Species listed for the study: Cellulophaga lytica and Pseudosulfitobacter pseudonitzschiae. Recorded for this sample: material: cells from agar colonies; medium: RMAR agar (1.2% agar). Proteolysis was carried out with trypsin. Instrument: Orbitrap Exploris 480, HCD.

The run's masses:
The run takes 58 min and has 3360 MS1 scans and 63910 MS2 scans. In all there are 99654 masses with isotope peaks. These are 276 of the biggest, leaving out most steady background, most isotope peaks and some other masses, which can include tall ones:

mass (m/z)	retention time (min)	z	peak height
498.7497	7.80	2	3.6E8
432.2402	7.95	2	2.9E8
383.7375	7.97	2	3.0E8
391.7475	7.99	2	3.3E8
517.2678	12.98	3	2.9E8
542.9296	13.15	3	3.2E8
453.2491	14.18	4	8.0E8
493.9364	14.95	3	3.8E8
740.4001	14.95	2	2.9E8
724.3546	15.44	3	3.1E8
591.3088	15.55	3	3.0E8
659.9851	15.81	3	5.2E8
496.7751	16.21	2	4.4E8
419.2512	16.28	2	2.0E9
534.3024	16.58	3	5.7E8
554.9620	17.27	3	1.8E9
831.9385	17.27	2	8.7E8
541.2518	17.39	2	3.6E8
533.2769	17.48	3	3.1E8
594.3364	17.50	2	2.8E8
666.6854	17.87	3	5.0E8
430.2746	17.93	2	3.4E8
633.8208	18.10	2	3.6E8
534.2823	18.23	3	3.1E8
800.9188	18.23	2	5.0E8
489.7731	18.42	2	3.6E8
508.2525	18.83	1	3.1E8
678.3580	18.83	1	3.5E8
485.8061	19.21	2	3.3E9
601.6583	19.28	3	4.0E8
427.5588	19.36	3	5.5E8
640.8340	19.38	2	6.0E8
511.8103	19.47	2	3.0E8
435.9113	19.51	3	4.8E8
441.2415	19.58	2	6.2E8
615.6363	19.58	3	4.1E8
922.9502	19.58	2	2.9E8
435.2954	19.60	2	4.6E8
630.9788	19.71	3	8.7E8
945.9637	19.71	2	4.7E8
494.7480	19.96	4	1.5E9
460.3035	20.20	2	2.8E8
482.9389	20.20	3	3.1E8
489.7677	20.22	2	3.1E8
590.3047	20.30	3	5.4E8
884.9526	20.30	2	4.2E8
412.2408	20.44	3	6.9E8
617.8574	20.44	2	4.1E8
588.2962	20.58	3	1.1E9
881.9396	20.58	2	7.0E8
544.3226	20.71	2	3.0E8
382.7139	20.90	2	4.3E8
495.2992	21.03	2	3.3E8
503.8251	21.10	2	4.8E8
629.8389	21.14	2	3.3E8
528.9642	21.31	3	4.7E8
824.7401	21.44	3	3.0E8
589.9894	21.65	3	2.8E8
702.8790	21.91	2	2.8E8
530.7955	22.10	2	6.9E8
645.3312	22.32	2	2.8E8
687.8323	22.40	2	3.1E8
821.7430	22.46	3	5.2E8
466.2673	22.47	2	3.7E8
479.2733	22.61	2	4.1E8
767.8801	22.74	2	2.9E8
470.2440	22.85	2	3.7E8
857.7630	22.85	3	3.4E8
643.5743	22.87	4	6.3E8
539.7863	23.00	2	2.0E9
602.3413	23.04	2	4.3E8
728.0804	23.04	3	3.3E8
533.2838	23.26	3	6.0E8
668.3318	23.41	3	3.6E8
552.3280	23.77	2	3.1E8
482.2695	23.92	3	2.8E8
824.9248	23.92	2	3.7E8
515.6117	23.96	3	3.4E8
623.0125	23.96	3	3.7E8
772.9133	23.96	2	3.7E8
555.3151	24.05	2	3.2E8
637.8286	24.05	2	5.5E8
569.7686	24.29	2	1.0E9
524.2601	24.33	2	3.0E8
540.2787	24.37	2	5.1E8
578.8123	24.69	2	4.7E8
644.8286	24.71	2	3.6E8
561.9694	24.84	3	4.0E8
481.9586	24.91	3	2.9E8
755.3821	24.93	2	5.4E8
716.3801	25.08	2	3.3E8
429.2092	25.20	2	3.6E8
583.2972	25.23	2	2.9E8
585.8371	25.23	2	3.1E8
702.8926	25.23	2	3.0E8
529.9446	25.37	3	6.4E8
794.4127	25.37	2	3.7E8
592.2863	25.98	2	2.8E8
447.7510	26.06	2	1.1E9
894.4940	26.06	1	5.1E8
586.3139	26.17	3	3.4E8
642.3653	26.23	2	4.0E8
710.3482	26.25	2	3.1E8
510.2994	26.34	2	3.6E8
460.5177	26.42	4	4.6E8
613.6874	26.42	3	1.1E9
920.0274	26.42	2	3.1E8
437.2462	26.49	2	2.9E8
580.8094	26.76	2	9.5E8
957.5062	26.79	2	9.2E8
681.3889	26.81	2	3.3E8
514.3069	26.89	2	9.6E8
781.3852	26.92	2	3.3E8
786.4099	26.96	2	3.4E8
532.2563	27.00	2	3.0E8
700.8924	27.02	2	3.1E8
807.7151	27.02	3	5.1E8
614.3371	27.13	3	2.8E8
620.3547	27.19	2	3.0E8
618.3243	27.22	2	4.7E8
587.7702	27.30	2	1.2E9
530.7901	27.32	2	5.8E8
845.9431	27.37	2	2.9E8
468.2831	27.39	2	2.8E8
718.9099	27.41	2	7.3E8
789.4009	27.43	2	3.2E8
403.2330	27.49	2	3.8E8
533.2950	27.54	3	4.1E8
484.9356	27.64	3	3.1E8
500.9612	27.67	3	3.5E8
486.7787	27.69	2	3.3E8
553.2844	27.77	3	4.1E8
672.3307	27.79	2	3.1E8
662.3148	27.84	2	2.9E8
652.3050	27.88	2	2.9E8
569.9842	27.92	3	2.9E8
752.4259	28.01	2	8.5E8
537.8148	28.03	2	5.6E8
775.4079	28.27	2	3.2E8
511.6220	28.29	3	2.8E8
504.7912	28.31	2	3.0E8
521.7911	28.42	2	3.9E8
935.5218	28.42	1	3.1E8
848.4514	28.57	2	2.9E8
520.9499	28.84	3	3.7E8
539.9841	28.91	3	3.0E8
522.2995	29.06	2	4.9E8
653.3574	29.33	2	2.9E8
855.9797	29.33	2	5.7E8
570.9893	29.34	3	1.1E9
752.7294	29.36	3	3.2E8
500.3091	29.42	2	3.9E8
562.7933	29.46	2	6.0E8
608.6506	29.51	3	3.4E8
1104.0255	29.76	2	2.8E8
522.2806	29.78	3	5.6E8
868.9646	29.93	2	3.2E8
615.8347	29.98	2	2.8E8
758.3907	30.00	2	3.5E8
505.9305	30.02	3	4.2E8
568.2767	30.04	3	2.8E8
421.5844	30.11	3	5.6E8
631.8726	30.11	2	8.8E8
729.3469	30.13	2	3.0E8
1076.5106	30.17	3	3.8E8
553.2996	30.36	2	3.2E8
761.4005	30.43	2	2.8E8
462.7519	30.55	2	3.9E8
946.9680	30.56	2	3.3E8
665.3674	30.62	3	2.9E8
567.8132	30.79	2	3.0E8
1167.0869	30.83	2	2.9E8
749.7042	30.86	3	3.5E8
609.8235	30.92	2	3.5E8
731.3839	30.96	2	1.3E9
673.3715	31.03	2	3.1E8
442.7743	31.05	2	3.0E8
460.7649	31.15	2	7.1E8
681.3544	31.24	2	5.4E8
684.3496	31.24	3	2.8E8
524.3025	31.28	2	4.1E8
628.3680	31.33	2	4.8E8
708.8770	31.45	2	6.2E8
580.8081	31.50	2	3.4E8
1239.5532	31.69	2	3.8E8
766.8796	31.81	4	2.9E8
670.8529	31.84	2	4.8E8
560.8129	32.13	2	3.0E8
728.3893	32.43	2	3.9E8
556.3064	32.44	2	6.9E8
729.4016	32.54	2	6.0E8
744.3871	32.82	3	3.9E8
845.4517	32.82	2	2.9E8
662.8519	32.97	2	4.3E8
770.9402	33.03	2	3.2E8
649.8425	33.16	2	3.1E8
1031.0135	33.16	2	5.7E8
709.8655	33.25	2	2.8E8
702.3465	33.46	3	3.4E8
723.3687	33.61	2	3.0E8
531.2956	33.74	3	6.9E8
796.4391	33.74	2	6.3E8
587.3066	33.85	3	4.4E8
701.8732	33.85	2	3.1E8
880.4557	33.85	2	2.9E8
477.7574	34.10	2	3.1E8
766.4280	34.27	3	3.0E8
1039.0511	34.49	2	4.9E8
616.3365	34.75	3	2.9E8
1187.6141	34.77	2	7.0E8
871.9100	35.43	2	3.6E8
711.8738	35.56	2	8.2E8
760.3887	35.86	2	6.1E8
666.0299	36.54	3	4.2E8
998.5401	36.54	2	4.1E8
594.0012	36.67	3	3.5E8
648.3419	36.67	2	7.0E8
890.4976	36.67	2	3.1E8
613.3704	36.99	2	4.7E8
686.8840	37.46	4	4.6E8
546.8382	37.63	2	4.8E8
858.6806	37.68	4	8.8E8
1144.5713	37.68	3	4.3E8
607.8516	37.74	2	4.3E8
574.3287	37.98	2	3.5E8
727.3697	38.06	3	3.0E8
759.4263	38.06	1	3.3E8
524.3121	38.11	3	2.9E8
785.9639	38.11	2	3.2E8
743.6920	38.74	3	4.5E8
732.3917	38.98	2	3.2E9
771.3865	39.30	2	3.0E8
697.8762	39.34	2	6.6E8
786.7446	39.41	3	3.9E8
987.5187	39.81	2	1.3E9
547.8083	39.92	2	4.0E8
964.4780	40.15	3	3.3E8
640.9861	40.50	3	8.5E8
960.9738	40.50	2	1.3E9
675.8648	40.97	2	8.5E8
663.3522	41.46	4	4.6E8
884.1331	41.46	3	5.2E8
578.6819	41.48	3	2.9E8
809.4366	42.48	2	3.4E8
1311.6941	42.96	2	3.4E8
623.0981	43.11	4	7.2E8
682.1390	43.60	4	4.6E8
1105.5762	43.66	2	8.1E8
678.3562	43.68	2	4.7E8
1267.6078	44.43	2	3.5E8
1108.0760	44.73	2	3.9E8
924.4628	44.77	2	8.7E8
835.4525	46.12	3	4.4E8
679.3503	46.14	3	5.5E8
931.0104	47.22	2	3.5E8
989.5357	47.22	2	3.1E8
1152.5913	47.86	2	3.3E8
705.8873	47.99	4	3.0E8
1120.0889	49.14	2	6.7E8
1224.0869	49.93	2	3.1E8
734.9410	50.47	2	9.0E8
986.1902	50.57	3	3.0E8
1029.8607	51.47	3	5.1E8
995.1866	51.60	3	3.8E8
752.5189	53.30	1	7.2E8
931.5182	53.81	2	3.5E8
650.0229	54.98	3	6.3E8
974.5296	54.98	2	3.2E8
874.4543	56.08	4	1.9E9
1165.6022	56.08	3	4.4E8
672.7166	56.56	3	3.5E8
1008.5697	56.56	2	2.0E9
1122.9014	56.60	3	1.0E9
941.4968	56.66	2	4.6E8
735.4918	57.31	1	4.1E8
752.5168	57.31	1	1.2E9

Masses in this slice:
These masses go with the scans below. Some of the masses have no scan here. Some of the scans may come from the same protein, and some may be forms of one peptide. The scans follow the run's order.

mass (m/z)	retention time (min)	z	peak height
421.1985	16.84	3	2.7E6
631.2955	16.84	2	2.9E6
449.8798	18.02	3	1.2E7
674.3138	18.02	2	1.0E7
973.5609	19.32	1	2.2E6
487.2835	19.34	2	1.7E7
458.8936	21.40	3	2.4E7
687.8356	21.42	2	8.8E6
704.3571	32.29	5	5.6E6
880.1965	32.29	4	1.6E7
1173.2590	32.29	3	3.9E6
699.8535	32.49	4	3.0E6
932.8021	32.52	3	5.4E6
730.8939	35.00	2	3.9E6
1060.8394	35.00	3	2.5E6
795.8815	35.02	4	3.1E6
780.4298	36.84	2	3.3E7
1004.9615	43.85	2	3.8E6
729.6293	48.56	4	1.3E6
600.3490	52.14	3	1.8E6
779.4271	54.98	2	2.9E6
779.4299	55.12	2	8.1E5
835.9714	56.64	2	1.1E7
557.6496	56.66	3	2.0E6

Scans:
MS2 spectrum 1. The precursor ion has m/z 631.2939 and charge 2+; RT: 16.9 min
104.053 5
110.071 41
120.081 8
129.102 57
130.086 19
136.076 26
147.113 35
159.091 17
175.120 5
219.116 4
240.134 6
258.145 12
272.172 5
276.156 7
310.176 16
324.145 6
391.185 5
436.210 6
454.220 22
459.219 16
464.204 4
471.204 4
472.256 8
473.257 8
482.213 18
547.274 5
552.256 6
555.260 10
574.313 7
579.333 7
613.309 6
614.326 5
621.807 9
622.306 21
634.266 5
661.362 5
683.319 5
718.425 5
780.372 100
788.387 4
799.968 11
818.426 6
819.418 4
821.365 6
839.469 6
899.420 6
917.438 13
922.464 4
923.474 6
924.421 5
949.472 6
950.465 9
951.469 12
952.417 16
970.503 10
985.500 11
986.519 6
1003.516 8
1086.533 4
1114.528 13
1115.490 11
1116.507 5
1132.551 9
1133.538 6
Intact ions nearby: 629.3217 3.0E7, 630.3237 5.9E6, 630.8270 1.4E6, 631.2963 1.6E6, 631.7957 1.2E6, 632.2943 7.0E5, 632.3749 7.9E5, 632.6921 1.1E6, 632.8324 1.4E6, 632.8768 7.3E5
Best hit: GTWHPQGGMYK (prob. 0.99)
Annotation: 104.05 -> imm M, 110.07 -> imm H, 129.10 -> y1-18, 130.09 -> y1-17, 136.08 -> imm Y, 147.11 -> y1, 159.09 -> imm W, 310.18 -> y2, 324.15 -> internal WH, 454.22 -> a4, 459.22 -> y8^2+, 464.20 -> b4-18, 471.20 -> internal PQGGM, 482.21 -> b4, 552.26 -> y9^2+, 555.26 -> y5, 634.27 -> internal PQGGMY, 683.32 -> y6, 780.37 -> y7, 821.37 -> b8, 917.44 -> y8, 924.42 -> a9, 952.42 -> b9, 1115.49 -> b10

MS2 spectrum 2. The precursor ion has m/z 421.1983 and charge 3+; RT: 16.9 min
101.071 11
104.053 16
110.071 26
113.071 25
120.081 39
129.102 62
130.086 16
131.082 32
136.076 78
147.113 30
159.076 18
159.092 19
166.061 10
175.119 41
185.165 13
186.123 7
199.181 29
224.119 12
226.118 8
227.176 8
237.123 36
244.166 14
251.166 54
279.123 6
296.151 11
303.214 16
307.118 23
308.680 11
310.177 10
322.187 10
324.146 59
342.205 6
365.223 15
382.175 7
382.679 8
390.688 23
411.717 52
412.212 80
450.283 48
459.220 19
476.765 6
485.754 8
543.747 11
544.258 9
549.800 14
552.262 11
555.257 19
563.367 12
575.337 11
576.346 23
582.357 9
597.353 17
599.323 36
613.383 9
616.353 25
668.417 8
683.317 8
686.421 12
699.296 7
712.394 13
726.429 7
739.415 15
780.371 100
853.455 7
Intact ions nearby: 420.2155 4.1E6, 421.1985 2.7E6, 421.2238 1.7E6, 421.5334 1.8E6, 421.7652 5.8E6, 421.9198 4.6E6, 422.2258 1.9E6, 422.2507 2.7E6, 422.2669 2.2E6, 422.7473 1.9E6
The same neutral mass as scan 1, in a different charge state and at about the same time. Recurring here: that scan's y1, y2, y5, y6, y7, y8^2+ and y9^2+.
Best hit: GTWHPQGGMYK (prob. 0.99)
Annotation: 101.07 -> imm Q, 104.05 -> imm M, 110.07 -> imm H, 129.10 -> y1-18, 130.09 -> y1-17, 131.08 -> a2, 136.08 -> imm Y, 147.11 -> y1, 159.08 -> b2, 159.09 -> imm W, 310.18 -> y2, 382.18 -> y7-17^2+, 382.68 -> b7^2+, 390.69 -> y7^2+, 459.22 -> y8^2+, 543.75 -> y9-17^2+, 552.26 -> y9^2+, 555.26 -> y5, 683.32 -> y6, 780.37 -> y7

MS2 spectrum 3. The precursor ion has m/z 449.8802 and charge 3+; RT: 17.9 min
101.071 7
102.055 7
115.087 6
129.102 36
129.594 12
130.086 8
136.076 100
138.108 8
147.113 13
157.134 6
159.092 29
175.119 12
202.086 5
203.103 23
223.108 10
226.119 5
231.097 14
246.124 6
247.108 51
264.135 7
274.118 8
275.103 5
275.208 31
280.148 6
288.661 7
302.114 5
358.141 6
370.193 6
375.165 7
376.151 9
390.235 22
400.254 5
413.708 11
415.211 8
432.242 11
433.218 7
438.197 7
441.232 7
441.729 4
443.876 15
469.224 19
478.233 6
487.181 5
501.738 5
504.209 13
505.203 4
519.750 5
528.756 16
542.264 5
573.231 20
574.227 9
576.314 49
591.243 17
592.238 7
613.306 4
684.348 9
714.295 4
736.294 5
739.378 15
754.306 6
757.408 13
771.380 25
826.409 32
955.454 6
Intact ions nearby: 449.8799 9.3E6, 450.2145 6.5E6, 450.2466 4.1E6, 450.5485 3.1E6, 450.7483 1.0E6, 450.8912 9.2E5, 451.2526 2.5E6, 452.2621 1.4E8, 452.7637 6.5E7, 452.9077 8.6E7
Best hit: QYTESYWDKK (prob. 0.99)
Annotation: 101.07 -> a1, 102.06 -> imm E, 129.10 -> y1-18, 129.59 -> y2-17^2+, 130.09 -> y1-17, 136.08 -> imm Y, 138.11 -> y2^2+, 147.11 -> y1, 159.09 -> imm W, 203.10 -> internal TE-28, 231.10 -> internal TE, 264.14 -> a2, 274.12 -> b2-18, 275.10 -> b2-17, 275.21 -> y2, 280.15 -> y4-17^2+, 288.66 -> y4^2+, 302.11 -> internal WD, 370.19 -> y5^2+, 375.17 -> b3-18, 376.15 -> b3-17, 390.24 -> y3, 413.71 -> y6^2+, 443.88 -> prec-18^3+, 469.22 -> y7-18^2+, 478.23 -> y7^2+, 504.21 -> b4-18, 519.75 -> y8-18^2+, 528.76 -> y8^2+, 576.31 -> y4, 591.24 -> b5-18, 739.38 -> y5, 754.31 -> b6-18, 826.41 -> y6, 955.45 -> y7

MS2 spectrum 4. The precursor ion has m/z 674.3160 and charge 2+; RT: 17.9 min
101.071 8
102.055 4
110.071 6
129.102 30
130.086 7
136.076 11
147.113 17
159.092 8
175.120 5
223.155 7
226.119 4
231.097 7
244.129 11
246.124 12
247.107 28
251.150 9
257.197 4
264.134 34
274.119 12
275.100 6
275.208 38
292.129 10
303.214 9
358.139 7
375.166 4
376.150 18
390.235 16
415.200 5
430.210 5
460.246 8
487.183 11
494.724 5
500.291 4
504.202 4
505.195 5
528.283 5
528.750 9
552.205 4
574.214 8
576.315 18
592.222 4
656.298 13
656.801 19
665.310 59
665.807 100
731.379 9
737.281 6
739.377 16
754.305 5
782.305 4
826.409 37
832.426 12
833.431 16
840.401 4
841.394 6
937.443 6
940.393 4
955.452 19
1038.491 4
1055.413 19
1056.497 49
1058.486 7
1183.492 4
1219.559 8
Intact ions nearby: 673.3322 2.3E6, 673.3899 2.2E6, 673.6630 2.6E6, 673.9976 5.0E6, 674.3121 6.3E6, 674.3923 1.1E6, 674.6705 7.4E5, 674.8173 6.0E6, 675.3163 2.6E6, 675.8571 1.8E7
The same neutral mass as scan 3, in a different charge state and at about the same time. Recurring here: that scan's y1, y2, y3, y4, y5, y6, y7 and y8^2+.
Best hit: QYTESYWDKK (prob. 0.99)
Annotation: 101.07 -> a1, 102.06 -> imm E, 129.10 -> y1-18, 130.09 -> y1-17, 136.08 -> imm Y, 147.11 -> y1, 159.09 -> imm W, 231.10 -> internal TE, 244.13 -> internal DK, 257.20 -> y2-18, 264.13 -> a2, 274.12 -> b2-18, 275.10 -> b2-17, 275.21 -> y2, 292.13 -> b2, 375.17 -> b3-18, 376.15 -> b3-17, 390.24 -> y3, 430.21 -> internal WDK, 505.20 -> b4-17, 528.75 -> y8^2+, 552.21 -> internal SYWD, 576.32 -> y4, 592.22 -> b5-17, 665.31 -> prec-18^2+, 665.81 -> prec-17^2+, 739.38 -> y5, 754.31 -> b6-18, 826.41 -> y6, 937.44 -> y7-18, 955.45 -> y7, 1038.49 -> y8-18, 1055.41 -> b8-18, 1056.50 -> y8, 1219.56 -> y9

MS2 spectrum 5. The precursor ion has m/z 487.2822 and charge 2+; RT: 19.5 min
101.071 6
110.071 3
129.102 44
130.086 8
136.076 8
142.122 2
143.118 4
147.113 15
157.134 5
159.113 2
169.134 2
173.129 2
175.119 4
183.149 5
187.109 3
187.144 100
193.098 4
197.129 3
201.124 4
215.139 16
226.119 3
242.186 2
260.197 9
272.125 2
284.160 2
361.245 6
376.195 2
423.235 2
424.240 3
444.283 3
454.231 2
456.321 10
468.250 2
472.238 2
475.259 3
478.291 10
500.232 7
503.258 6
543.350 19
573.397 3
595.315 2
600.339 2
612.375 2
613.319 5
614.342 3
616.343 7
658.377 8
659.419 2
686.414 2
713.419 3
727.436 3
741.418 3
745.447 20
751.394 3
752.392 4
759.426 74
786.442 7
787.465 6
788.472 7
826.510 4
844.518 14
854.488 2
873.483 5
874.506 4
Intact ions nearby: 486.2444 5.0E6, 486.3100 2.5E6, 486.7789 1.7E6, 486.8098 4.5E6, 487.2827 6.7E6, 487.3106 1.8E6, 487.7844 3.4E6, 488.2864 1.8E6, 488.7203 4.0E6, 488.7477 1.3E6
Best hit: TITDSPVLK (prob. 0.99)
Annotation: 129.10 -> y1-18, 130.09 -> y1-17, 147.11 -> y1, 187.14 -> a2, 197.13 -> b2-18, 215.14 -> b2, 242.19 -> y2-18, 260.20 -> y2, 284.16 -> internal SPV, 456.32 -> y4, 500.23 -> b5-18, 543.35 -> y5, 658.38 -> y6, 741.42 -> y7-18, 759.43 -> y7

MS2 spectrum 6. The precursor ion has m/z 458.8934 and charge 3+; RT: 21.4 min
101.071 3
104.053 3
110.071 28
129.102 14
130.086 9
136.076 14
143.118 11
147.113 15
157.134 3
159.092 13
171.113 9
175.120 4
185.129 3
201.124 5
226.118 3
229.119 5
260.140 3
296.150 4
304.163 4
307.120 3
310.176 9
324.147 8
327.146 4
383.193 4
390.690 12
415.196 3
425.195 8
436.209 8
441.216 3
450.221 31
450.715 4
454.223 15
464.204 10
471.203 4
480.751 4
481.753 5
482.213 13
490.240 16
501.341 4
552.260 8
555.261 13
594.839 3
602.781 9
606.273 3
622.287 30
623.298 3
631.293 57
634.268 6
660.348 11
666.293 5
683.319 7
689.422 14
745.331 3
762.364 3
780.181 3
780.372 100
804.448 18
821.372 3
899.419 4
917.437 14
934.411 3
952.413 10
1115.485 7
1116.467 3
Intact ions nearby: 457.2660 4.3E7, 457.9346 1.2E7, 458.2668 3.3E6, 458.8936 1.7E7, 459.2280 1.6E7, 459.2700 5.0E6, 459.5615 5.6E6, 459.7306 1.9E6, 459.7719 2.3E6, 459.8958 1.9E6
Relative to scan 1, the neutral mass is about 113.09 Da heavier. Recurring here: that scan's y1, y2, y5, y6, y7, y8 and y9^2+.
Best hit: LGTWHPQGGMYK (prob. 0.99)
Annotation: 101.07 -> imm Q, 104.05 -> imm M, 110.07 -> imm H, 129.10 -> y1-18, 130.09 -> y1-17, 136.08 -> imm Y, 143.12 -> a2, 147.11 -> y1, 159.09 -> imm W, 171.11 -> b2, 226.12 -> internal PQ, 296.15 -> internal WH-28, 310.18 -> y2, 324.15 -> internal WH, 390.69 -> y7^2+, 425.20 -> internal TWH, 441.22 -> y3, 471.20 -> internal PQGGM, 482.21 -> internal GTWH, 552.26 -> y9^2+, 555.26 -> y5, 602.78 -> y10^2+, 606.27 -> b11-17^2+, 622.29 -> y11-18^2+, 631.29 -> y11^2+, 634.27 -> internal PQGGMY, 666.29 -> y6-17, 683.32 -> y6, 780.37 -> y7, 917.44 -> y8

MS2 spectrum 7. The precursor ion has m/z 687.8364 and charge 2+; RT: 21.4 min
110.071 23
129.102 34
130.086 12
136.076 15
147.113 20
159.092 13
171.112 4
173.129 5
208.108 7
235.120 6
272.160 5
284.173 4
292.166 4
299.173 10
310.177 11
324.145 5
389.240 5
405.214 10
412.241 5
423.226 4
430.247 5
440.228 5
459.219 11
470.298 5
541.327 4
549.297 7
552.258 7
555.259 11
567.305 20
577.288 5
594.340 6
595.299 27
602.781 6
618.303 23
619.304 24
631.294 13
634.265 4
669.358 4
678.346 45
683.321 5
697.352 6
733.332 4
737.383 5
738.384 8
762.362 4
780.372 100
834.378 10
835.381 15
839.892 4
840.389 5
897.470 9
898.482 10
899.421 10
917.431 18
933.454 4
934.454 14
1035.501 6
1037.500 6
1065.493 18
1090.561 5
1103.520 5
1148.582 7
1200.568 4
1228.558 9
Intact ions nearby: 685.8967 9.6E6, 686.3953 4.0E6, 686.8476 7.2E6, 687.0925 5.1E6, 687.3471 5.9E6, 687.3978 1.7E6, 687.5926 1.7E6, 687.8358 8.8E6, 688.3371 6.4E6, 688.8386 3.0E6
The same neutral mass as scan 6, in a different charge state and at about the same time. The peaks in common include that scan's y2, y5, y6, y7, y8, y9^2+, y10^2+ and y11^2+.
Best hit: LGTWHPQGGMYK (prob. 0.99)
Annotation: 110.07 -> imm H, 129.10 -> y1-18, 130.09 -> y1-17, 136.08 -> imm Y, 147.11 -> y1, 159.09 -> imm W, 171.11 -> b2, 235.12 -> internal HP, 272.16 -> b3, 292.17 -> y2-18, 310.18 -> y2, 324.15 -> internal WH, 440.23 -> b4-18, 459.22 -> y8^2+, 552.26 -> y9^2+, 555.26 -> y5, 567.31 -> a5, 577.29 -> b5-18, 595.30 -> b5, 602.78 -> y10^2+, 631.29 -> y11^2+, 634.27 -> internal PQGGMY, 683.32 -> y6, 780.37 -> y7, 917.43 -> y8, 934.45 -> b9, 1037.50 -> a10, 1065.49 -> b10, 1103.52 -> y9, 1200.57 -> a11, 1228.56 -> b11

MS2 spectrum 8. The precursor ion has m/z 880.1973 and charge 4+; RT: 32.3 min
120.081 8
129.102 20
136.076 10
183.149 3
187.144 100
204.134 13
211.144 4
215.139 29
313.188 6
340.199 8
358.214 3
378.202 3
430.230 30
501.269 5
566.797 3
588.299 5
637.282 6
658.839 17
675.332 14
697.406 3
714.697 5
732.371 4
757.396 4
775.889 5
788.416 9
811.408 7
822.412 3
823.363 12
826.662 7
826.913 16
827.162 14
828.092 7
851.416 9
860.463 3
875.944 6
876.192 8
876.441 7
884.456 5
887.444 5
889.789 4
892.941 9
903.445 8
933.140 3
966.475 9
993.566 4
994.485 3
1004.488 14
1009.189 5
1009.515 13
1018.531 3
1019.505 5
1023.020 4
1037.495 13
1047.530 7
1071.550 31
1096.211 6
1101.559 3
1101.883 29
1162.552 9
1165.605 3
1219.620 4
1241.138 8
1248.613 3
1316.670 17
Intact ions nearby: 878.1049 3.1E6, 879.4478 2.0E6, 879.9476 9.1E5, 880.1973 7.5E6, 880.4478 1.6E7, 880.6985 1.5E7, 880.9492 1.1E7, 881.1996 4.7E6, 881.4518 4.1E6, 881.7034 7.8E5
Best hit: TIYDTKEWPNKPLFYASFPSKTDISSAPEGK (prob. 0.99)
Annotation: 120.08 -> imm F, 129.10 -> y1-18, 136.08 -> imm Y, 183.15 -> internal PL-28, 187.14 -> a2, 204.13 -> y2, 211.14 -> internal PL, 215.14 -> b2, 313.19 -> internal PSK, 340.20 -> internal PNK, 358.21 -> internal PLF, 378.20 -> b3, 430.23 -> y4, 501.27 -> y5, 566.80 -> y11^2+, 588.30 -> y6, 658.84 -> y13^2+, 675.33 -> y7, 697.41 -> internal PNKPLF, 714.70 -> y20^3+, 732.37 -> y14^2+, 757.40 -> y21^3+, 775.89 -> y15^2+, 788.42 -> y8, 811.41 -> y16^2+, 826.66 -> y29^4+, 826.91 -> y29^4+ 13C, 827.16 -> y29^4+ 13C2, 851.42 -> b7, 875.94 -> prec-17^4+, 876.19 -> prec-17^4+ 13C, 876.44 -> prec-17^4+ 13C2, 889.79 -> y24^3+, 892.94 -> y17^2+, 903.45 -> y9, 966.48 -> y18^2+, 1004.49 -> y10, 1009.19 -> y27^3+, 1009.52 -> y27^3+ 13C, 1019.51 -> b17-17^2+, 1023.02 -> y19^2+, 1037.50 -> b8, 1047.53 -> y28^3+, 1071.55 -> y20^2+, 1101.56 -> b18^2+, 1101.88 -> y29^3+, 1219.62 -> y12, 1241.14 -> y23^2+, 1316.67 -> y13

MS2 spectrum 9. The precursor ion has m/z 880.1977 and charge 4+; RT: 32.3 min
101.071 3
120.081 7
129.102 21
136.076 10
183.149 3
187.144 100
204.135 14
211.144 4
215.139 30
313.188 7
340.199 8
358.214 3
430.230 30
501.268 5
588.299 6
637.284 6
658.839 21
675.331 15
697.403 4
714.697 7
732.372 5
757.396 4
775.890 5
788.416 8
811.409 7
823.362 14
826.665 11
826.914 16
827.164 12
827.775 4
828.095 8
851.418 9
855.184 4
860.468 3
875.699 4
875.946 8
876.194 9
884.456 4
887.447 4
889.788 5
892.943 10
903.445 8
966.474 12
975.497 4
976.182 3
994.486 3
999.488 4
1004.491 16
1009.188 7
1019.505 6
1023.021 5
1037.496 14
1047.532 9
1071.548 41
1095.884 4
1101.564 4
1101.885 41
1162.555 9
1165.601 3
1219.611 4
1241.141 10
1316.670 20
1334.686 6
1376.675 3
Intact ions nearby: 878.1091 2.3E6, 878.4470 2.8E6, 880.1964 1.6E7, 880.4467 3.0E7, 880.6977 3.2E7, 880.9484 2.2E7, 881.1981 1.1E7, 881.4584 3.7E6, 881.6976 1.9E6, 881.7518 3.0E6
The same precursor as scan 8 and at about the same time. Recurring here: scan 8's y20^3+, y21^3+, y23^2+, y24^3+, y27^3+, y28^3+, y29^3+ and y29^4+.
Best hit: TIYDTKEWPNKPLFYASFPSKTDISSAPEGK (prob. 0.99)
Annotation: 120.08 -> imm F, 129.10 -> y1-18, 136.08 -> imm Y, 183.15 -> internal PL-28, 187.14 -> a2, 204.14 -> y2, 211.14 -> internal PL, 215.14 -> b2, 313.19 -> internal PSK, 340.20 -> internal PNK, 358.21 -> internal PLF, 430.23 -> y4, 501.27 -> y5, 588.30 -> y6, 658.84 -> y13^2+, 675.33 -> y7, 697.40 -> internal PNKPLF, 714.70 -> y20^3+, 732.37 -> y14^2+, 757.40 -> y21^3+, 775.89 -> y15^2+, 788.42 -> y8, 811.41 -> y16^2+, 826.67 -> y29^4+, 826.91 -> y29^4+ 13C, 827.16 -> y29^4+ 13C2, 851.42 -> b7, 875.70 -> prec-18^4+, 875.95 -> prec-17^4+, 876.19 -> prec-17^4+ 13C, 889.79 -> y24^3+, 892.94 -> y17^2+, 903.45 -> y9, 966.47 -> y18^2+, 975.50 -> y26^3+, 1004.49 -> y10, 1009.19 -> y27^3+, 1019.51 -> b17-17^2+, 1023.02 -> y19^2+, 1037.50 -> b8, 1047.53 -> y28^3+, 1071.55 -> y20^2+, 1101.89 -> y29^3+, 1219.61 -> y12, 1241.14 -> y23^2+, 1316.67 -> y13, 1376.68 -> b11

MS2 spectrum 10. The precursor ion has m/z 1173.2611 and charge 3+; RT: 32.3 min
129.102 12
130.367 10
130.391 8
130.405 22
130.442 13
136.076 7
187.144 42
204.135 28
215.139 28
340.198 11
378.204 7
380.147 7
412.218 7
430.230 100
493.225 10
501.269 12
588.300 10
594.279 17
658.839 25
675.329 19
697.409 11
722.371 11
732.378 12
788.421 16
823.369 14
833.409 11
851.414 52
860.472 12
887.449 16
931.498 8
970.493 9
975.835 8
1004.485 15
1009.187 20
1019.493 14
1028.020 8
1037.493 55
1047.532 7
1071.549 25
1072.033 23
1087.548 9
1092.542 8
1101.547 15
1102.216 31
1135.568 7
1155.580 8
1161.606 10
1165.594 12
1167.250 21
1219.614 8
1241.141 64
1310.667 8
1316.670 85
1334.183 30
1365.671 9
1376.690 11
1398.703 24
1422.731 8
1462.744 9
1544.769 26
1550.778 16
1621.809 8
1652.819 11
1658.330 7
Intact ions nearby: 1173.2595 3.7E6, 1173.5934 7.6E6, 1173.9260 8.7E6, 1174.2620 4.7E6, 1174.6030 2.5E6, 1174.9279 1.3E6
The same neutral mass as scan 9, in a different charge state and at about the same time. Recurring here: that scan's y10, y12, y13, y13^2+, y14^2+, y20^2+, y23^2+ and y28^3+.
Best hit: TIYDTKEWPNKPLFYASFPSKTDISSAPEGK (prob. 0.99)
Annotation: 129.10 -> y1-18, 136.08 -> imm Y, 187.14 -> a2, 204.14 -> y2, 215.14 -> b2, 340.20 -> internal PNK, 378.20 -> b3, 380.15 -> internal YDT, 412.22 -> y4-18, 430.23 -> y4, 493.23 -> b4, 501.27 -> y5, 588.30 -> y6, 594.28 -> b5, 658.84 -> y13^2+, 675.33 -> y7, 697.41 -> internal PNKPLF, 722.37 -> b6, 732.38 -> y14^2+, 788.42 -> y8, 833.41 -> b7-18, 851.41 -> b7, 1004.49 -> y10, 1019.49 -> b8-18, 1028.02 -> b17^2+, 1037.49 -> b8, 1047.53 -> y28^3+, 1071.55 -> y20^2+, 1092.54 -> b18-18^2+, 1101.55 -> b18^2+, 1167.25 -> prec-18^3+, 1219.61 -> y12, 1241.14 -> y23^2+, 1316.67 -> y13, 1334.18 -> y24^2+, 1365.67 -> b23^2+, 1376.69 -> b11, 1398.70 -> y25^2+, 1462.74 -> y26^2+, 1544.77 -> b27^2+, 1550.78 -> y15, 1621.81 -> y16

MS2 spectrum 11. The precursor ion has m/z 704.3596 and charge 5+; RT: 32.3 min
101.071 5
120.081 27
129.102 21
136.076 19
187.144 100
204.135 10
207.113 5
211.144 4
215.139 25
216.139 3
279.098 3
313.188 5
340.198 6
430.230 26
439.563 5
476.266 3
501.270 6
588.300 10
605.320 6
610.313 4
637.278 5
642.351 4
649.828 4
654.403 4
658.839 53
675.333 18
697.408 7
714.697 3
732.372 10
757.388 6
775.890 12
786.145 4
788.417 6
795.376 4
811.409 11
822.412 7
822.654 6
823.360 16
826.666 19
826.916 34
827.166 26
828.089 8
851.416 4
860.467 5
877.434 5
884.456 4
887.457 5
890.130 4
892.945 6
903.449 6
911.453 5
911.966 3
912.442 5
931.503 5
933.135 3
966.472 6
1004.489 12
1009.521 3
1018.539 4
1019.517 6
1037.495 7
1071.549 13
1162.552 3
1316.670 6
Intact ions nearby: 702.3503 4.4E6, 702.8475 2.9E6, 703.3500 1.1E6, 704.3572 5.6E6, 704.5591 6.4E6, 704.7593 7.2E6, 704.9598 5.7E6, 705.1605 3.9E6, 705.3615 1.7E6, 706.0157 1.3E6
Same neutral mass as scan 9, at another charge and at about the same time. Recurring here: scan 9's y13^2+, y14^2+, y15^2+, y16^2+, y17^2+, y18^2+, y20^2+ and y20^3+.
Best hit: TIYDTKEWPNKPLFYASFPSKTDISSAPEGK (prob. 0.99)
Annotation: 120.08 -> imm F, 129.10 -> y1-18, 136.08 -> imm Y, 187.14 -> a2, 204.14 -> y2, 211.14 -> internal PL, 215.14 -> b2, 279.10 -> internal YD, 313.19 -> internal PSK, 340.20 -> internal PNK, 430.23 -> y4, 439.56 -> y13^3+, 501.27 -> y5, 588.30 -> y6, 610.31 -> y12^2+, 642.35 -> internal PSKTDI, 649.83 -> y13-18^2+, 658.84 -> y13^2+, 675.33 -> y7, 697.41 -> internal PNKPLF, 714.70 -> y20^3+, 732.37 -> y14^2+, 775.89 -> y15^2+, 788.42 -> y8, 811.41 -> y16^2+, 851.42 -> b7, 892.95 -> y17^2+, 903.45 -> y9, 966.47 -> y18^2+, 1004.49 -> y10, 1037.50 -> b8, 1071.55 -> y20^2+, 1316.67 -> y13

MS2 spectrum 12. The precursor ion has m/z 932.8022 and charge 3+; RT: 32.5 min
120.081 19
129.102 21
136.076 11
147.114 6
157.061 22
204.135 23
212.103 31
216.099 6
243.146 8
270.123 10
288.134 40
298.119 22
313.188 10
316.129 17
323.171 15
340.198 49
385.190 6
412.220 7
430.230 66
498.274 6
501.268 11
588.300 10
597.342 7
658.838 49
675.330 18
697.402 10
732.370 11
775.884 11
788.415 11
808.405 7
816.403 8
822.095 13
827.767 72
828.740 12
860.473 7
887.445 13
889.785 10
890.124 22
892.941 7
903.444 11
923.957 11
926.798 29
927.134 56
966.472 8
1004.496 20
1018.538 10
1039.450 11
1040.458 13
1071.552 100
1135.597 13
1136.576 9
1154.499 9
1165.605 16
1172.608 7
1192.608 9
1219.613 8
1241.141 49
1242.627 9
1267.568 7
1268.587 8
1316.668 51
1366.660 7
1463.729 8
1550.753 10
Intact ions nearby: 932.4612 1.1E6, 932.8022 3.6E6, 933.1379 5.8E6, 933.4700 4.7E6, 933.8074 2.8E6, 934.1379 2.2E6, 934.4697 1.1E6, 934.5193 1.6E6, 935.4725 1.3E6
Relative to scan 8, the neutral mass is about 721.38 Da lighter. The peaks in common include scan 8's y13^2+, y14^2+, y15^2+, y17^2+, y18^2+, y20^2+, y23^2+ and y24^3+.
Best hit: EWPNKPLFYASFPSKTDISSAPEGK (prob. 0.99)
Annotation: 120.08 -> imm F, 129.10 -> y1-18, 136.08 -> imm Y, 147.11 -> y1, 204.14 -> y2, 212.10 -> internal PN, 243.15 -> internal NK, 288.13 -> a2, 298.12 -> b2-18, 313.19 -> internal PSK, 316.13 -> b2, 340.20 -> internal PNK, 385.19 -> a3, 412.22 -> y4-18, 430.23 -> y4, 501.27 -> y5, 588.30 -> y6, 658.84 -> y13^2+, 675.33 -> y7, 697.40 -> internal PNKPLF, 732.37 -> y14^2+, 775.88 -> y15^2+, 788.42 -> y8, 889.79 -> y24^3+, 890.12 -> y24^3+ 13C, 892.94 -> y17^2+, 903.44 -> y9, 926.80 -> prec-18^3+, 927.13 -> prec-17^3+, 966.47 -> y18^2+, 1004.50 -> y10, 1071.55 -> y20^2+, 1135.60 -> y21^2+, 1192.61 -> y22^2+, 1219.61 -> y12, 1241.14 -> y23^2+, 1316.67 -> y13, 1463.73 -> y14, 1550.75 -> y15

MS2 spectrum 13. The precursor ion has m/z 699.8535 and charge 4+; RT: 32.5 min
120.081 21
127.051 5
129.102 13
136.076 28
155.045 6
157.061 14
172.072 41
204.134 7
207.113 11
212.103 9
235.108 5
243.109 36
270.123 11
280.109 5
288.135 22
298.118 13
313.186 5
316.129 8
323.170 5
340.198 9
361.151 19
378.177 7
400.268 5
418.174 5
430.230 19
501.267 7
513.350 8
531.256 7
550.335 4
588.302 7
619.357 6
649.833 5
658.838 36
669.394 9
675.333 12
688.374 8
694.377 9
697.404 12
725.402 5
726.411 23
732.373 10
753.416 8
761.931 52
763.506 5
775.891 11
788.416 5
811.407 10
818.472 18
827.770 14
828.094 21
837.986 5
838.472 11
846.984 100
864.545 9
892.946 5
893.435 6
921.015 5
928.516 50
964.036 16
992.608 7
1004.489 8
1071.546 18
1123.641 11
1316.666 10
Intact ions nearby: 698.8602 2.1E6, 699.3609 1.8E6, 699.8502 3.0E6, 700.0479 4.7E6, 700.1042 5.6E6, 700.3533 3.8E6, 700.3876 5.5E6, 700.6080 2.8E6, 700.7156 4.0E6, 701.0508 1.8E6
The same neutral mass as scan 12, at another charge and at about the same time. Recurring here: that scan's y8, y10, y13, y13^2+, y14^2+, y15^2+, y17^2+ and y20^2+.
Best hit: EWPNKPLFYASFPSKTDISSAPEGK (prob. 0.99)
Annotation: 120.08 -> imm F, 129.10 -> y1-18, 136.08 -> imm Y, 204.13 -> y2, 288.14 -> a2, 298.12 -> b2-18, 313.19 -> internal PSK, 316.13 -> b2, 340.20 -> internal PNK, 430.23 -> y4, 501.27 -> y5, 550.34 -> internal PNKPL, 588.30 -> y6, 649.83 -> y13-18^2+, 658.84 -> y13^2+, 675.33 -> y7, 697.40 -> internal PNKPLF, 732.37 -> y14^2+, 775.89 -> y15^2+, 788.42 -> y8, 811.41 -> y16^2+, 827.77 -> y23^3+, 892.95 -> y17^2+, 1004.49 -> y10, 1071.55 -> y20^2+, 1316.67 -> y13
Likely interfering peptide: GNAYGLANTLMQTHILRPK, 3+, precursor 700.05. Ions: 172.07 -> b2, 243.11 -> b3, 400.27 -> y3, 513.35 -> y4, 864.55 -> y7, 1123.64 -> y9

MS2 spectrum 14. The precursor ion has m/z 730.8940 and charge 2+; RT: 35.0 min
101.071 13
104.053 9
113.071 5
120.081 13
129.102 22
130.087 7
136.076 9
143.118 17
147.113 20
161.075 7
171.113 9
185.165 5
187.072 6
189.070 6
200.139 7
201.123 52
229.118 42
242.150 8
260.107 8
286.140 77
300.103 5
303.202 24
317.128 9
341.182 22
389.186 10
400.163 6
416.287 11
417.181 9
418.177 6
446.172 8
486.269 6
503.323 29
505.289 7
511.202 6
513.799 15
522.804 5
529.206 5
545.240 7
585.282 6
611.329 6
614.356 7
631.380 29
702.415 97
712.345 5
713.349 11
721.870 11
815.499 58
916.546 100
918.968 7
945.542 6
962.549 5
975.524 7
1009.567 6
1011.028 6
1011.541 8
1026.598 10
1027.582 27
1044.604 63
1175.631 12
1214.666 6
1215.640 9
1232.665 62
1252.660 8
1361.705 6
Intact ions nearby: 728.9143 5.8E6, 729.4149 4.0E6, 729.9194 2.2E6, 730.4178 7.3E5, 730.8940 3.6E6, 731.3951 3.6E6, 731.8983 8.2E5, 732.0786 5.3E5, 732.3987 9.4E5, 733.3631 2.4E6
Best hit: VEGMQTLAQSLGVK (prob. 0.99)
Annotation: 101.07 -> imm Q, 104.05 -> imm M, 129.10 -> y1-18, 130.09 -> y1-17, 143.12 -> internal LG-28, 147.11 -> y1, 161.08 -> internal GM-28, 171.11 -> internal LG, 187.07 -> internal EG, 189.07 -> internal GM, 201.12 -> a2, 229.12 -> b2, 260.11 -> internal MQ, 286.14 -> b3, 303.20 -> y3, 317.13 -> internal GMQ, 389.19 -> a4, 416.29 -> y4, 417.18 -> b4, 418.18 -> internal GMQT, 446.17 -> internal EGMQ, 503.32 -> y5, 513.80 -> y10-18^2+, 522.80 -> y10^2+, 545.24 -> b5, 614.36 -> y6-17, 631.38 -> y6, 702.42 -> y7, 815.50 -> y8, 916.55 -> y9, 1026.60 -> y10-18, 1027.58 -> y10-17, 1044.60 -> y10, 1214.67 -> y12-18, 1215.64 -> y12-17, 1232.67 -> y12, 1361.71 -> y13

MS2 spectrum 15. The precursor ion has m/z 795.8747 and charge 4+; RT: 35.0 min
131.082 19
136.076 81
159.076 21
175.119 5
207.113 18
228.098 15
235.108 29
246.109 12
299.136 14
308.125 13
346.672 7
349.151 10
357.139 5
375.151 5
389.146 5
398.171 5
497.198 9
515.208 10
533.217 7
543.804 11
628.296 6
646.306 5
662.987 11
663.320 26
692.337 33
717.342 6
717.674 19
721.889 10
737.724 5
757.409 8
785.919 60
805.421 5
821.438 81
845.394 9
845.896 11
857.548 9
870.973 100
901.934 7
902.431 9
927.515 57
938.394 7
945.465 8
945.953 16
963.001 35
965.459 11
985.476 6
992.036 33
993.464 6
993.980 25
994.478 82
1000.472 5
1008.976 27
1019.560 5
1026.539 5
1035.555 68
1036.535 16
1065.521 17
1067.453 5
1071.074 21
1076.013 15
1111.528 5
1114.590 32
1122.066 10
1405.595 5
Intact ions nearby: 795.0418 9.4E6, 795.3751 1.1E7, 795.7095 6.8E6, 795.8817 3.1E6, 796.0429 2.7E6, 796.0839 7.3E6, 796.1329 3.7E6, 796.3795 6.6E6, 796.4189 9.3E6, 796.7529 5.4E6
Best hit: SGYLEC[+71.0371]DVLLSGADYHHTETLLPEQYR (prob. 0.90)
Annotation: 136.08 -> imm Y, 175.12 -> y1, 308.13 -> b3, 346.67 -> y5^2+, 692.34 -> y5, 805.42 -> y6, 938.39 -> b8, 965.46 -> y16^2+, 1000.47 -> y17-17^2+, 1008.98 -> y17^2+, 1019.56 -> y8, 1065.52 -> y18^2+, 1122.07 -> y19^2+

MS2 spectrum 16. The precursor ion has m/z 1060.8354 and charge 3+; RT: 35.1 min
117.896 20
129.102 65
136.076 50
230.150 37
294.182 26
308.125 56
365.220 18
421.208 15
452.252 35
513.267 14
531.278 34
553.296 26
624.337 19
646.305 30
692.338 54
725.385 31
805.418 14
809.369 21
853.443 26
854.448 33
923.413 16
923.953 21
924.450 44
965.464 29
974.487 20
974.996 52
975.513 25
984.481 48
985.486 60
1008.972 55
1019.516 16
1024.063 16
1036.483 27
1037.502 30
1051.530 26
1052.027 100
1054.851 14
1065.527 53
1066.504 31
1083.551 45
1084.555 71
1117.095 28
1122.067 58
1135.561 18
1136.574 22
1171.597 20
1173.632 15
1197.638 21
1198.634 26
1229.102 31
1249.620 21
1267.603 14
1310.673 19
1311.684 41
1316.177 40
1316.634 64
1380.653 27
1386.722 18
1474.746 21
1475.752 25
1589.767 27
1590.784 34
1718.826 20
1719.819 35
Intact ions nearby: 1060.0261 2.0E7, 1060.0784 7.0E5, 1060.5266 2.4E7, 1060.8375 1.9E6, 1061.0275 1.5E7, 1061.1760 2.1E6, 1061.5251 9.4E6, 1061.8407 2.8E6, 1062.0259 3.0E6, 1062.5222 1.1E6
The same neutral mass as scan 15, at another charge and at about the same time. Shared peaks include that scan's b3, y5, y6, y16^2+, y17^2+, y18^2+ and y19^2+.
Best hit: SGYLEC[+71.0371]DVLLSGADYHHTETLLPEQYR (prob. 0.90)
Annotation: 136.08 -> imm Y, 308.13 -> b3, 421.21 -> b4, 692.34 -> y5, 805.42 -> y6, 965.46 -> y16^2+, 1008.97 -> y17^2+, 1054.85 -> prec-18^3+, 1065.53 -> y18^2+, 1122.07 -> y19^2+, 1171.60 -> y20^2+, 1229.10 -> y21^2+, 1249.62 -> y10, 1380.65 -> y23^2+, 1386.72 -> y11
Likely interfering peptide: ATTKEDYNIVMQTATSAFK, 2+, precursor 1060.03. Ions: 294.18 -> y2, 365.22 -> y3, 452.25 -> y4, 531.28 -> b5, 553.30 -> y5, 624.34 -> y6, 646.31 -> b6, 725.39 -> y7, 809.37 -> b7, 853.44 -> y8, 923.41 -> b8, 984.48 -> y9, 1083.55 -> y10, 1135.56 -> b10, 1310.67 -> y12

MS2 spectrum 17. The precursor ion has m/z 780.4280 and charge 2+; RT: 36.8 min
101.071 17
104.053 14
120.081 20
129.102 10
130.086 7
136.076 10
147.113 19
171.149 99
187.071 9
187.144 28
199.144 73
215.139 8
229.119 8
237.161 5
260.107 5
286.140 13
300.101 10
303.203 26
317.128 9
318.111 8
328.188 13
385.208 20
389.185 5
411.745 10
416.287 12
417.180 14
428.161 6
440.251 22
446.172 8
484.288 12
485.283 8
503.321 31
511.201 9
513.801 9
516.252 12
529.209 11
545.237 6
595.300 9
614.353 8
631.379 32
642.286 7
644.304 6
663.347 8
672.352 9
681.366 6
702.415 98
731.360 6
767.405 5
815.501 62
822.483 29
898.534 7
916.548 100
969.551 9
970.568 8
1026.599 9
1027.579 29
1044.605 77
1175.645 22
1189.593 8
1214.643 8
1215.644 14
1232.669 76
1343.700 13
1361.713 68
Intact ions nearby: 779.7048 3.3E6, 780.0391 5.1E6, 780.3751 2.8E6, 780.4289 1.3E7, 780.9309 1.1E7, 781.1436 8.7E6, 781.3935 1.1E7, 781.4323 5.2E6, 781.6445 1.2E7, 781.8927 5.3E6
Compared with scan 14, this peptide measures about 99.07 Da heavier. Shared peaks include scan 14's y5, y6, y7, y8, y9, y10, y12 and y13. Shifted by that mass: scan 14's b2 to 328.19 (b3 here), b3 to 385.21 (b4 here), b4 to 516.25 (b5 here), b5 to 644.30 (b6 here).
Best hit: VVEGMQTLAQSLGVK (prob. 0.99)
Annotation: 101.07 -> imm Q, 104.05 -> imm M, 129.10 -> y1-18, 130.09 -> y1-17, 147.11 -> y1, 171.15 -> a2, 187.07 -> internal EG, 199.14 -> b2, 229.12 -> internal VE, 260.11 -> internal MQ, 286.14 -> internal VEG, 300.10 -> internal EGM-18, 303.20 -> y3, 317.13 -> internal GMQ, 318.11 -> internal EGM, 328.19 -> b3, 385.21 -> b4, 416.29 -> y4, 417.18 -> internal VEGM, 446.17 -> internal EGMQ, 503.32 -> y5, 513.80 -> y10-18^2+, 516.25 -> b5, 614.35 -> y6-17, 631.38 -> y6, 644.30 -> b6, 672.35 -> y13-18^2+, 681.37 -> y13^2+, 702.42 -> y7, 815.50 -> y8, 898.53 -> y9-18, 916.55 -> y9, 1026.60 -> y10-18, 1027.58 -> y10-17, 1044.61 -> y10, 1175.65 -> y11, 1215.64 -> y12-17, 1232.67 -> y12, 1343.70 -> y13-18, 1361.71 -> y13
Likely interfering peptide: TLQQYMDENGGMFPQLHISK, 3+, precursor 779.71. Ions: 215.14 -> b2, 484.29 -> y4, 822.48 -> y7, 969.55 -> y8, 1214.64 -> y11

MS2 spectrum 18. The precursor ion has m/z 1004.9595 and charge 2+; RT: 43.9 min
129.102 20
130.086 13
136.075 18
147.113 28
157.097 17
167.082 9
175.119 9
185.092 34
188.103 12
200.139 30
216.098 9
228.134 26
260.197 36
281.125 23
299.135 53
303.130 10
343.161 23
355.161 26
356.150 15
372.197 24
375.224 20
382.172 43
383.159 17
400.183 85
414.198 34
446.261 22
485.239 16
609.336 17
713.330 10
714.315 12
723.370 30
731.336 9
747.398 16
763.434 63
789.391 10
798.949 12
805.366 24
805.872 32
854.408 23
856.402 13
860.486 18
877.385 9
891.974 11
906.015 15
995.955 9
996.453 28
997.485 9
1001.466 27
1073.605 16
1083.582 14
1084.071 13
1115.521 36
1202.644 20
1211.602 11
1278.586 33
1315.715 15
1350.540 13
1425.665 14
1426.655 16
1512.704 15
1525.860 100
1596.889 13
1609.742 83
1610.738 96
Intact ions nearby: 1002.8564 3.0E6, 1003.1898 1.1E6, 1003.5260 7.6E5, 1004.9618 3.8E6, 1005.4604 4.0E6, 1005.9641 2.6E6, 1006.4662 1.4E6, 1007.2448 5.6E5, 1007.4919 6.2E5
Best hit: PSNTPSFYNFMNYADLK (prob. 0.99)
Annotation: 129.10 -> y1-18, 130.09 -> y1-17, 136.08 -> imm Y, 147.11 -> y1, 157.10 -> a2, 167.08 -> b2-18, 185.09 -> b2, 188.10 -> internal NT-28, 216.10 -> internal NT, 260.20 -> y2, 281.13 -> b3-18, 299.14 -> b3, 303.13 -> internal SNT, 375.22 -> y3, 382.17 -> b4-18, 383.16 -> b4-17, 400.18 -> b4, 446.26 -> y4, 713.33 -> y11^2+, 714.32 -> b7-17, 723.37 -> y6, 731.34 -> b7, 805.37 -> y13^2+, 805.87 -> y13^2+ 13C, 854.41 -> y7, 995.96 -> prec-18^2+, 996.45 -> prec-17^2+, 1115.52 -> y9, 1278.59 -> y10, 1425.67 -> y11, 1609.74 -> y13, 1610.74 -> y13 13C

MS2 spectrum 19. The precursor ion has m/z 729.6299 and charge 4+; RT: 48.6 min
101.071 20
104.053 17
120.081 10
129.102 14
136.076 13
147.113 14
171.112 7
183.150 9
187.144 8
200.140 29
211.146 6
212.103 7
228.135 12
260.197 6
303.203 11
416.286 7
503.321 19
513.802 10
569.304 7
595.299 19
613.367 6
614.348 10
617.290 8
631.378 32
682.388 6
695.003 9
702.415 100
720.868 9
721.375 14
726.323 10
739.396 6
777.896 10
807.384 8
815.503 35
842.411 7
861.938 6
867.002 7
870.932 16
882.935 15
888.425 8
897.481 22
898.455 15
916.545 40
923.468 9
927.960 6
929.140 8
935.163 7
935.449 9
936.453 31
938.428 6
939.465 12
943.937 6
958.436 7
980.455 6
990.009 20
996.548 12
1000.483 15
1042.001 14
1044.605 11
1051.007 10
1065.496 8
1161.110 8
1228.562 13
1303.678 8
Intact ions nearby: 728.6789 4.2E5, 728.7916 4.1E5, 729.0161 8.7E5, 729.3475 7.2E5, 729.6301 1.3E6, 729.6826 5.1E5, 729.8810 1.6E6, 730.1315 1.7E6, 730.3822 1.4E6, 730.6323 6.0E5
Compared with scan 17, this peptide measures about 1355.65 Da heavier. Recurring here: scan 17's y3, y4, y5, y6, y7, y8, y9 and y10.
Best hit: LGTWHPQGGMYKVVEGMQTLAQSLGVK (prob. 0.99)
Annotation: 101.07 -> imm Q, 104.05 -> imm M, 129.10 -> y1-18, 136.08 -> imm Y, 147.11 -> y1, 171.11 -> b2, 303.20 -> y3, 416.29 -> y4, 503.32 -> y5, 513.80 -> y10-18^2+, 595.30 -> b5, 613.37 -> y6-18, 614.35 -> y6-17, 631.38 -> y6, 702.42 -> y7, 777.90 -> b14^2+, 815.50 -> y8, 842.41 -> b15^2+, 861.94 -> b16-18^2+, 870.93 -> b16^2+, 916.55 -> y9, 936.45 -> b17^2+, 1000.48 -> b18^2+, 1042.00 -> b19-18^2+, 1044.61 -> y10, 1051.01 -> b19^2+, 1065.50 -> b10, 1161.11 -> y22^2+, 1228.56 -> b11

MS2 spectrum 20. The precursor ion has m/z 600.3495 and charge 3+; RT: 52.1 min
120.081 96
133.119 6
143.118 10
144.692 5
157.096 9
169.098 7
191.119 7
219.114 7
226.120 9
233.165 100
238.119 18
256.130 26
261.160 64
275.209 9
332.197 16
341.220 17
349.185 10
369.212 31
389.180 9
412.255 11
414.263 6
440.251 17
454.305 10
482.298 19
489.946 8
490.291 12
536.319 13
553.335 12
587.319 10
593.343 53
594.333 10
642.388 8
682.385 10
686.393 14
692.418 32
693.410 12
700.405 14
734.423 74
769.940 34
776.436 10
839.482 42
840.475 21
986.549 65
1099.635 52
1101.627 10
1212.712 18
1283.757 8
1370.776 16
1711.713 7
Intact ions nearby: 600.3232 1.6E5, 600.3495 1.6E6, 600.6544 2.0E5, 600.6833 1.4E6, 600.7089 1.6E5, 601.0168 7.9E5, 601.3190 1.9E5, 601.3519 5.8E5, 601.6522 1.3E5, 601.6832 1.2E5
Best hit: IFAPSALLFFVGFNKK (prob. 0.99)
Annotation: 120.08 -> imm F, 157.10 -> internal VG, 169.10 -> internal AP, 191.12 -> internal FA-28, 219.11 -> internal FA, 233.17 -> a2, 238.12 -> internal APS-18, 256.13 -> internal APS, 261.16 -> b2, 275.21 -> y2, 332.20 -> b3, 369.21 -> internal PSAL, 482.30 -> internal PSALL, 536.32 -> y4, 587.32 -> b6, 593.34 -> y5, 642.39 -> y11^2+, 682.39 -> b7-18, 692.42 -> y6, 700.41 -> b7, 734.42 -> y13^2+, 769.94 -> y14^2+, 839.48 -> y7, 986.55 -> y8, 1099.64 -> y9, 1212.71 -> y10, 1283.76 -> y11, 1370.78 -> y12

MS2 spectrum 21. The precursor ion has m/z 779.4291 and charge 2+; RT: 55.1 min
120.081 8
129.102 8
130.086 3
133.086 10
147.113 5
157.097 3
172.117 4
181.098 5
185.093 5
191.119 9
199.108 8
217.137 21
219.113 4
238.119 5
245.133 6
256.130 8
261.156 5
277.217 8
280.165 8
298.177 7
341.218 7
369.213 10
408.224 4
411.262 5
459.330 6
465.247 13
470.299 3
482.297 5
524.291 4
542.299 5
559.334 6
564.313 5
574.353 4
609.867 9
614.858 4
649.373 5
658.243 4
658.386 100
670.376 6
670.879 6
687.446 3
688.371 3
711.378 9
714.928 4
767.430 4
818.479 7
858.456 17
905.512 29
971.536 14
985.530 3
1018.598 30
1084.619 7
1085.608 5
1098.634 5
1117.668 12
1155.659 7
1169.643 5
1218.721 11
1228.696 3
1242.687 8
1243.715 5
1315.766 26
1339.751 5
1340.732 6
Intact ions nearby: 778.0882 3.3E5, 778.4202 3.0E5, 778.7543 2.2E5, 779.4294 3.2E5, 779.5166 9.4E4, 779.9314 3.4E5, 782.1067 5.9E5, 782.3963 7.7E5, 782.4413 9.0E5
Best hit: FAPSALLFFVGFNK (prob. 0.99)
Annotation: 120.08 -> imm F, 129.10 -> y1-18, 130.09 -> y1-17, 147.11 -> y1, 191.12 -> a2, 219.11 -> b2, 238.12 -> internal APS-18, 256.13 -> internal APS, 261.16 -> y2, 369.21 -> internal PSAL, 408.22 -> y3, 465.25 -> y4, 482.30 -> internal PSALL, 564.31 -> y5, 670.38 -> y12^2+, 670.88 -> y12^2+ 13C, 711.38 -> y6, 858.46 -> y7, 971.54 -> y8, 1084.62 -> y9, 1155.66 -> y10, 1242.69 -> y11, 1339.75 -> y12

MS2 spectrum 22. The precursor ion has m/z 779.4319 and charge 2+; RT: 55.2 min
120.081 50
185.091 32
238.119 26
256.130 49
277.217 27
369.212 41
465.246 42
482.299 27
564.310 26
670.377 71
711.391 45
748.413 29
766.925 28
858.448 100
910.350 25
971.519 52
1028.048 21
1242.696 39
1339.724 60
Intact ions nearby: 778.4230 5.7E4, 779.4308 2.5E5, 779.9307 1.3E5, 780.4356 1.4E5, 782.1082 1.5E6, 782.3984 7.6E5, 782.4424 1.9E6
The same precursor as scan 21 and at about the same time. Recurring here: scan 21's y4, y5, y6, y7, y8, y11, y12 and y12^2+.
Best hit: FAPSALLFFVGFNK (prob. 0.99)
Annotation: 120.08 -> imm F, 185.09 -> internal PS, 238.12 -> internal APS-18, 256.13 -> internal APS, 369.21 -> internal PSAL, 465.25 -> y4, 482.30 -> internal PSALL, 564.31 -> y5, 670.38 -> y12^2+, 711.39 -> y6, 858.45 -> y7, 971.52 -> y8, 1242.70 -> y11, 1339.72 -> y12

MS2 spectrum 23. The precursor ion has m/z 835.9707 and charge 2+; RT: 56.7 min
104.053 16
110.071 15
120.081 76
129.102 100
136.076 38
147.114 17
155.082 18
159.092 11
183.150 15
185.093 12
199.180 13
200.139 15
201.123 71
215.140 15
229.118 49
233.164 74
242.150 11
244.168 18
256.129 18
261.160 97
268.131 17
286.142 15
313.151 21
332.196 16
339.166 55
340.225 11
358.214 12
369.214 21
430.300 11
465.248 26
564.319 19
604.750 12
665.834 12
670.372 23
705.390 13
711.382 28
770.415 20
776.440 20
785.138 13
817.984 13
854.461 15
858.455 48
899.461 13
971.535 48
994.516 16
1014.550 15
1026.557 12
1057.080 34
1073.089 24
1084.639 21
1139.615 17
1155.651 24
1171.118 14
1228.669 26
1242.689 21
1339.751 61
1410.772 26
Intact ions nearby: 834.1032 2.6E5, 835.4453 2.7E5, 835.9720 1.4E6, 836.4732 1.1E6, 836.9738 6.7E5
Compared with scan 22, the neutral mass is about 113.08 Da heavier. Recurring here: scan 22's y4, y5, y6, y7, y8, y11, y12 and y12^2+.
Best hit: IFAPSALLFFVGFNK (prob. 0.99)
Annotation: 120.08 -> imm F, 129.10 -> y1-18, 147.11 -> y1, 185.09 -> internal PS, 233.16 -> a2, 256.13 -> internal APS, 261.16 -> b2, 332.20 -> b3, 369.21 -> internal PSAL, 465.25 -> y4, 564.32 -> y5, 670.37 -> y12^2+, 711.38 -> y6, 770.42 -> y14-18^2+, 858.46 -> y7, 971.54 -> y8, 1084.64 -> y9, 1155.65 -> y10, 1242.69 -> y11, 1339.75 -> y12, 1410.77 -> b13

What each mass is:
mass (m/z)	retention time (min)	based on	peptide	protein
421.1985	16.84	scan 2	GTWHPQGGMYK	Phytoene desaturase (F0R9H1)
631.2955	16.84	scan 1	GTWHPQGGMYK	Phytoene desaturase (F0R9H1)
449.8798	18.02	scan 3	QYTESYWDKK	Phytoene desaturase (F0R9H1)
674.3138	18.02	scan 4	QYTESYWDKK	Phytoene desaturase (F0R9H1)
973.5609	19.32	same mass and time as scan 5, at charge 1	TITDSPVLK	Phytoene desaturase (F0R9H1)
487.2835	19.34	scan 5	TITDSPVLK	Phytoene desaturase (F0R9H1)
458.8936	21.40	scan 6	LGTWHPQGGMYK	Phytoene desaturase (F0R9H1)
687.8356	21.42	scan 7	LGTWHPQGGMYK	Phytoene desaturase (F0R9H1)
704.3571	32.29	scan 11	TIYDTKEWPNKPLFYASFPSKTDISSAPEGK	Phytoene desaturase (F0R9H1)
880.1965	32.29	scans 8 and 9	TIYDTKEWPNKPLFYASFPSKTDISSAPEGK	Phytoene desaturase (F0R9H1)
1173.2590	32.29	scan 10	TIYDTKEWPNKPLFYASFPSKTDISSAPEGK	Phytoene desaturase (F0R9H1)
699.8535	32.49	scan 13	EWPNKPLFYASFPSKTDISSAPEGK	Phytoene desaturase (F0R9H1)
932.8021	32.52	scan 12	EWPNKPLFYASFPSKTDISSAPEGK	Phytoene desaturase (F0R9H1)
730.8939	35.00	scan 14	VEGMQTLAQSLGVK	Phytoene desaturase (F0R9H1)
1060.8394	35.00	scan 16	SGYLEC[+71.0371]DVLLSGADYHHTETLLPEQYR	Phytoene desaturase (F0R9H1)
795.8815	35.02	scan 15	SGYLEC[+71.0371]DVLLSGADYHHTETLLPEQYR	Phytoene desaturase (F0R9H1)
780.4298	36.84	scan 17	VVEGMQTLAQSLGVK	Phytoene desaturase (F0R9H1)
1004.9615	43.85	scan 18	PSNTPSFYNFMNYADLK	Phytoene desaturase (F0R9H1)
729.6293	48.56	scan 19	LGTWHPQGGMYKVVEGMQTLAQSLGVK	Phytoene desaturase (F0R9H1)
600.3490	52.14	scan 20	IFAPSALLFFVGFNKK	Phytoene desaturase (F0R9H1)
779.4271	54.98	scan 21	FAPSALLFFVGFNK	Phytoene desaturase (F0R9H1)
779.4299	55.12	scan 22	FAPSALLFFVGFNK	Phytoene desaturase (F0R9H1)
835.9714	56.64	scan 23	IFAPSALLFFVGFNK	Phytoene desaturase (F0R9H1)
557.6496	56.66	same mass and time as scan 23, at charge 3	IFAPSALLFFVGFNK	Phytoene desaturase (F0R9H1)

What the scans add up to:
- Scans 1, 2, 3, 4, 5, 6, 7, 8, 9, 10, 11, 12, 13, 14, 15, 16, 17, 18, 19, 20, 21, 22 and 23: 14 peptides of Phytoene desaturase (Celly_0458, F0R9H1). These scans cover residues 194-246, 261-313 and 334-364 of its 486 residues.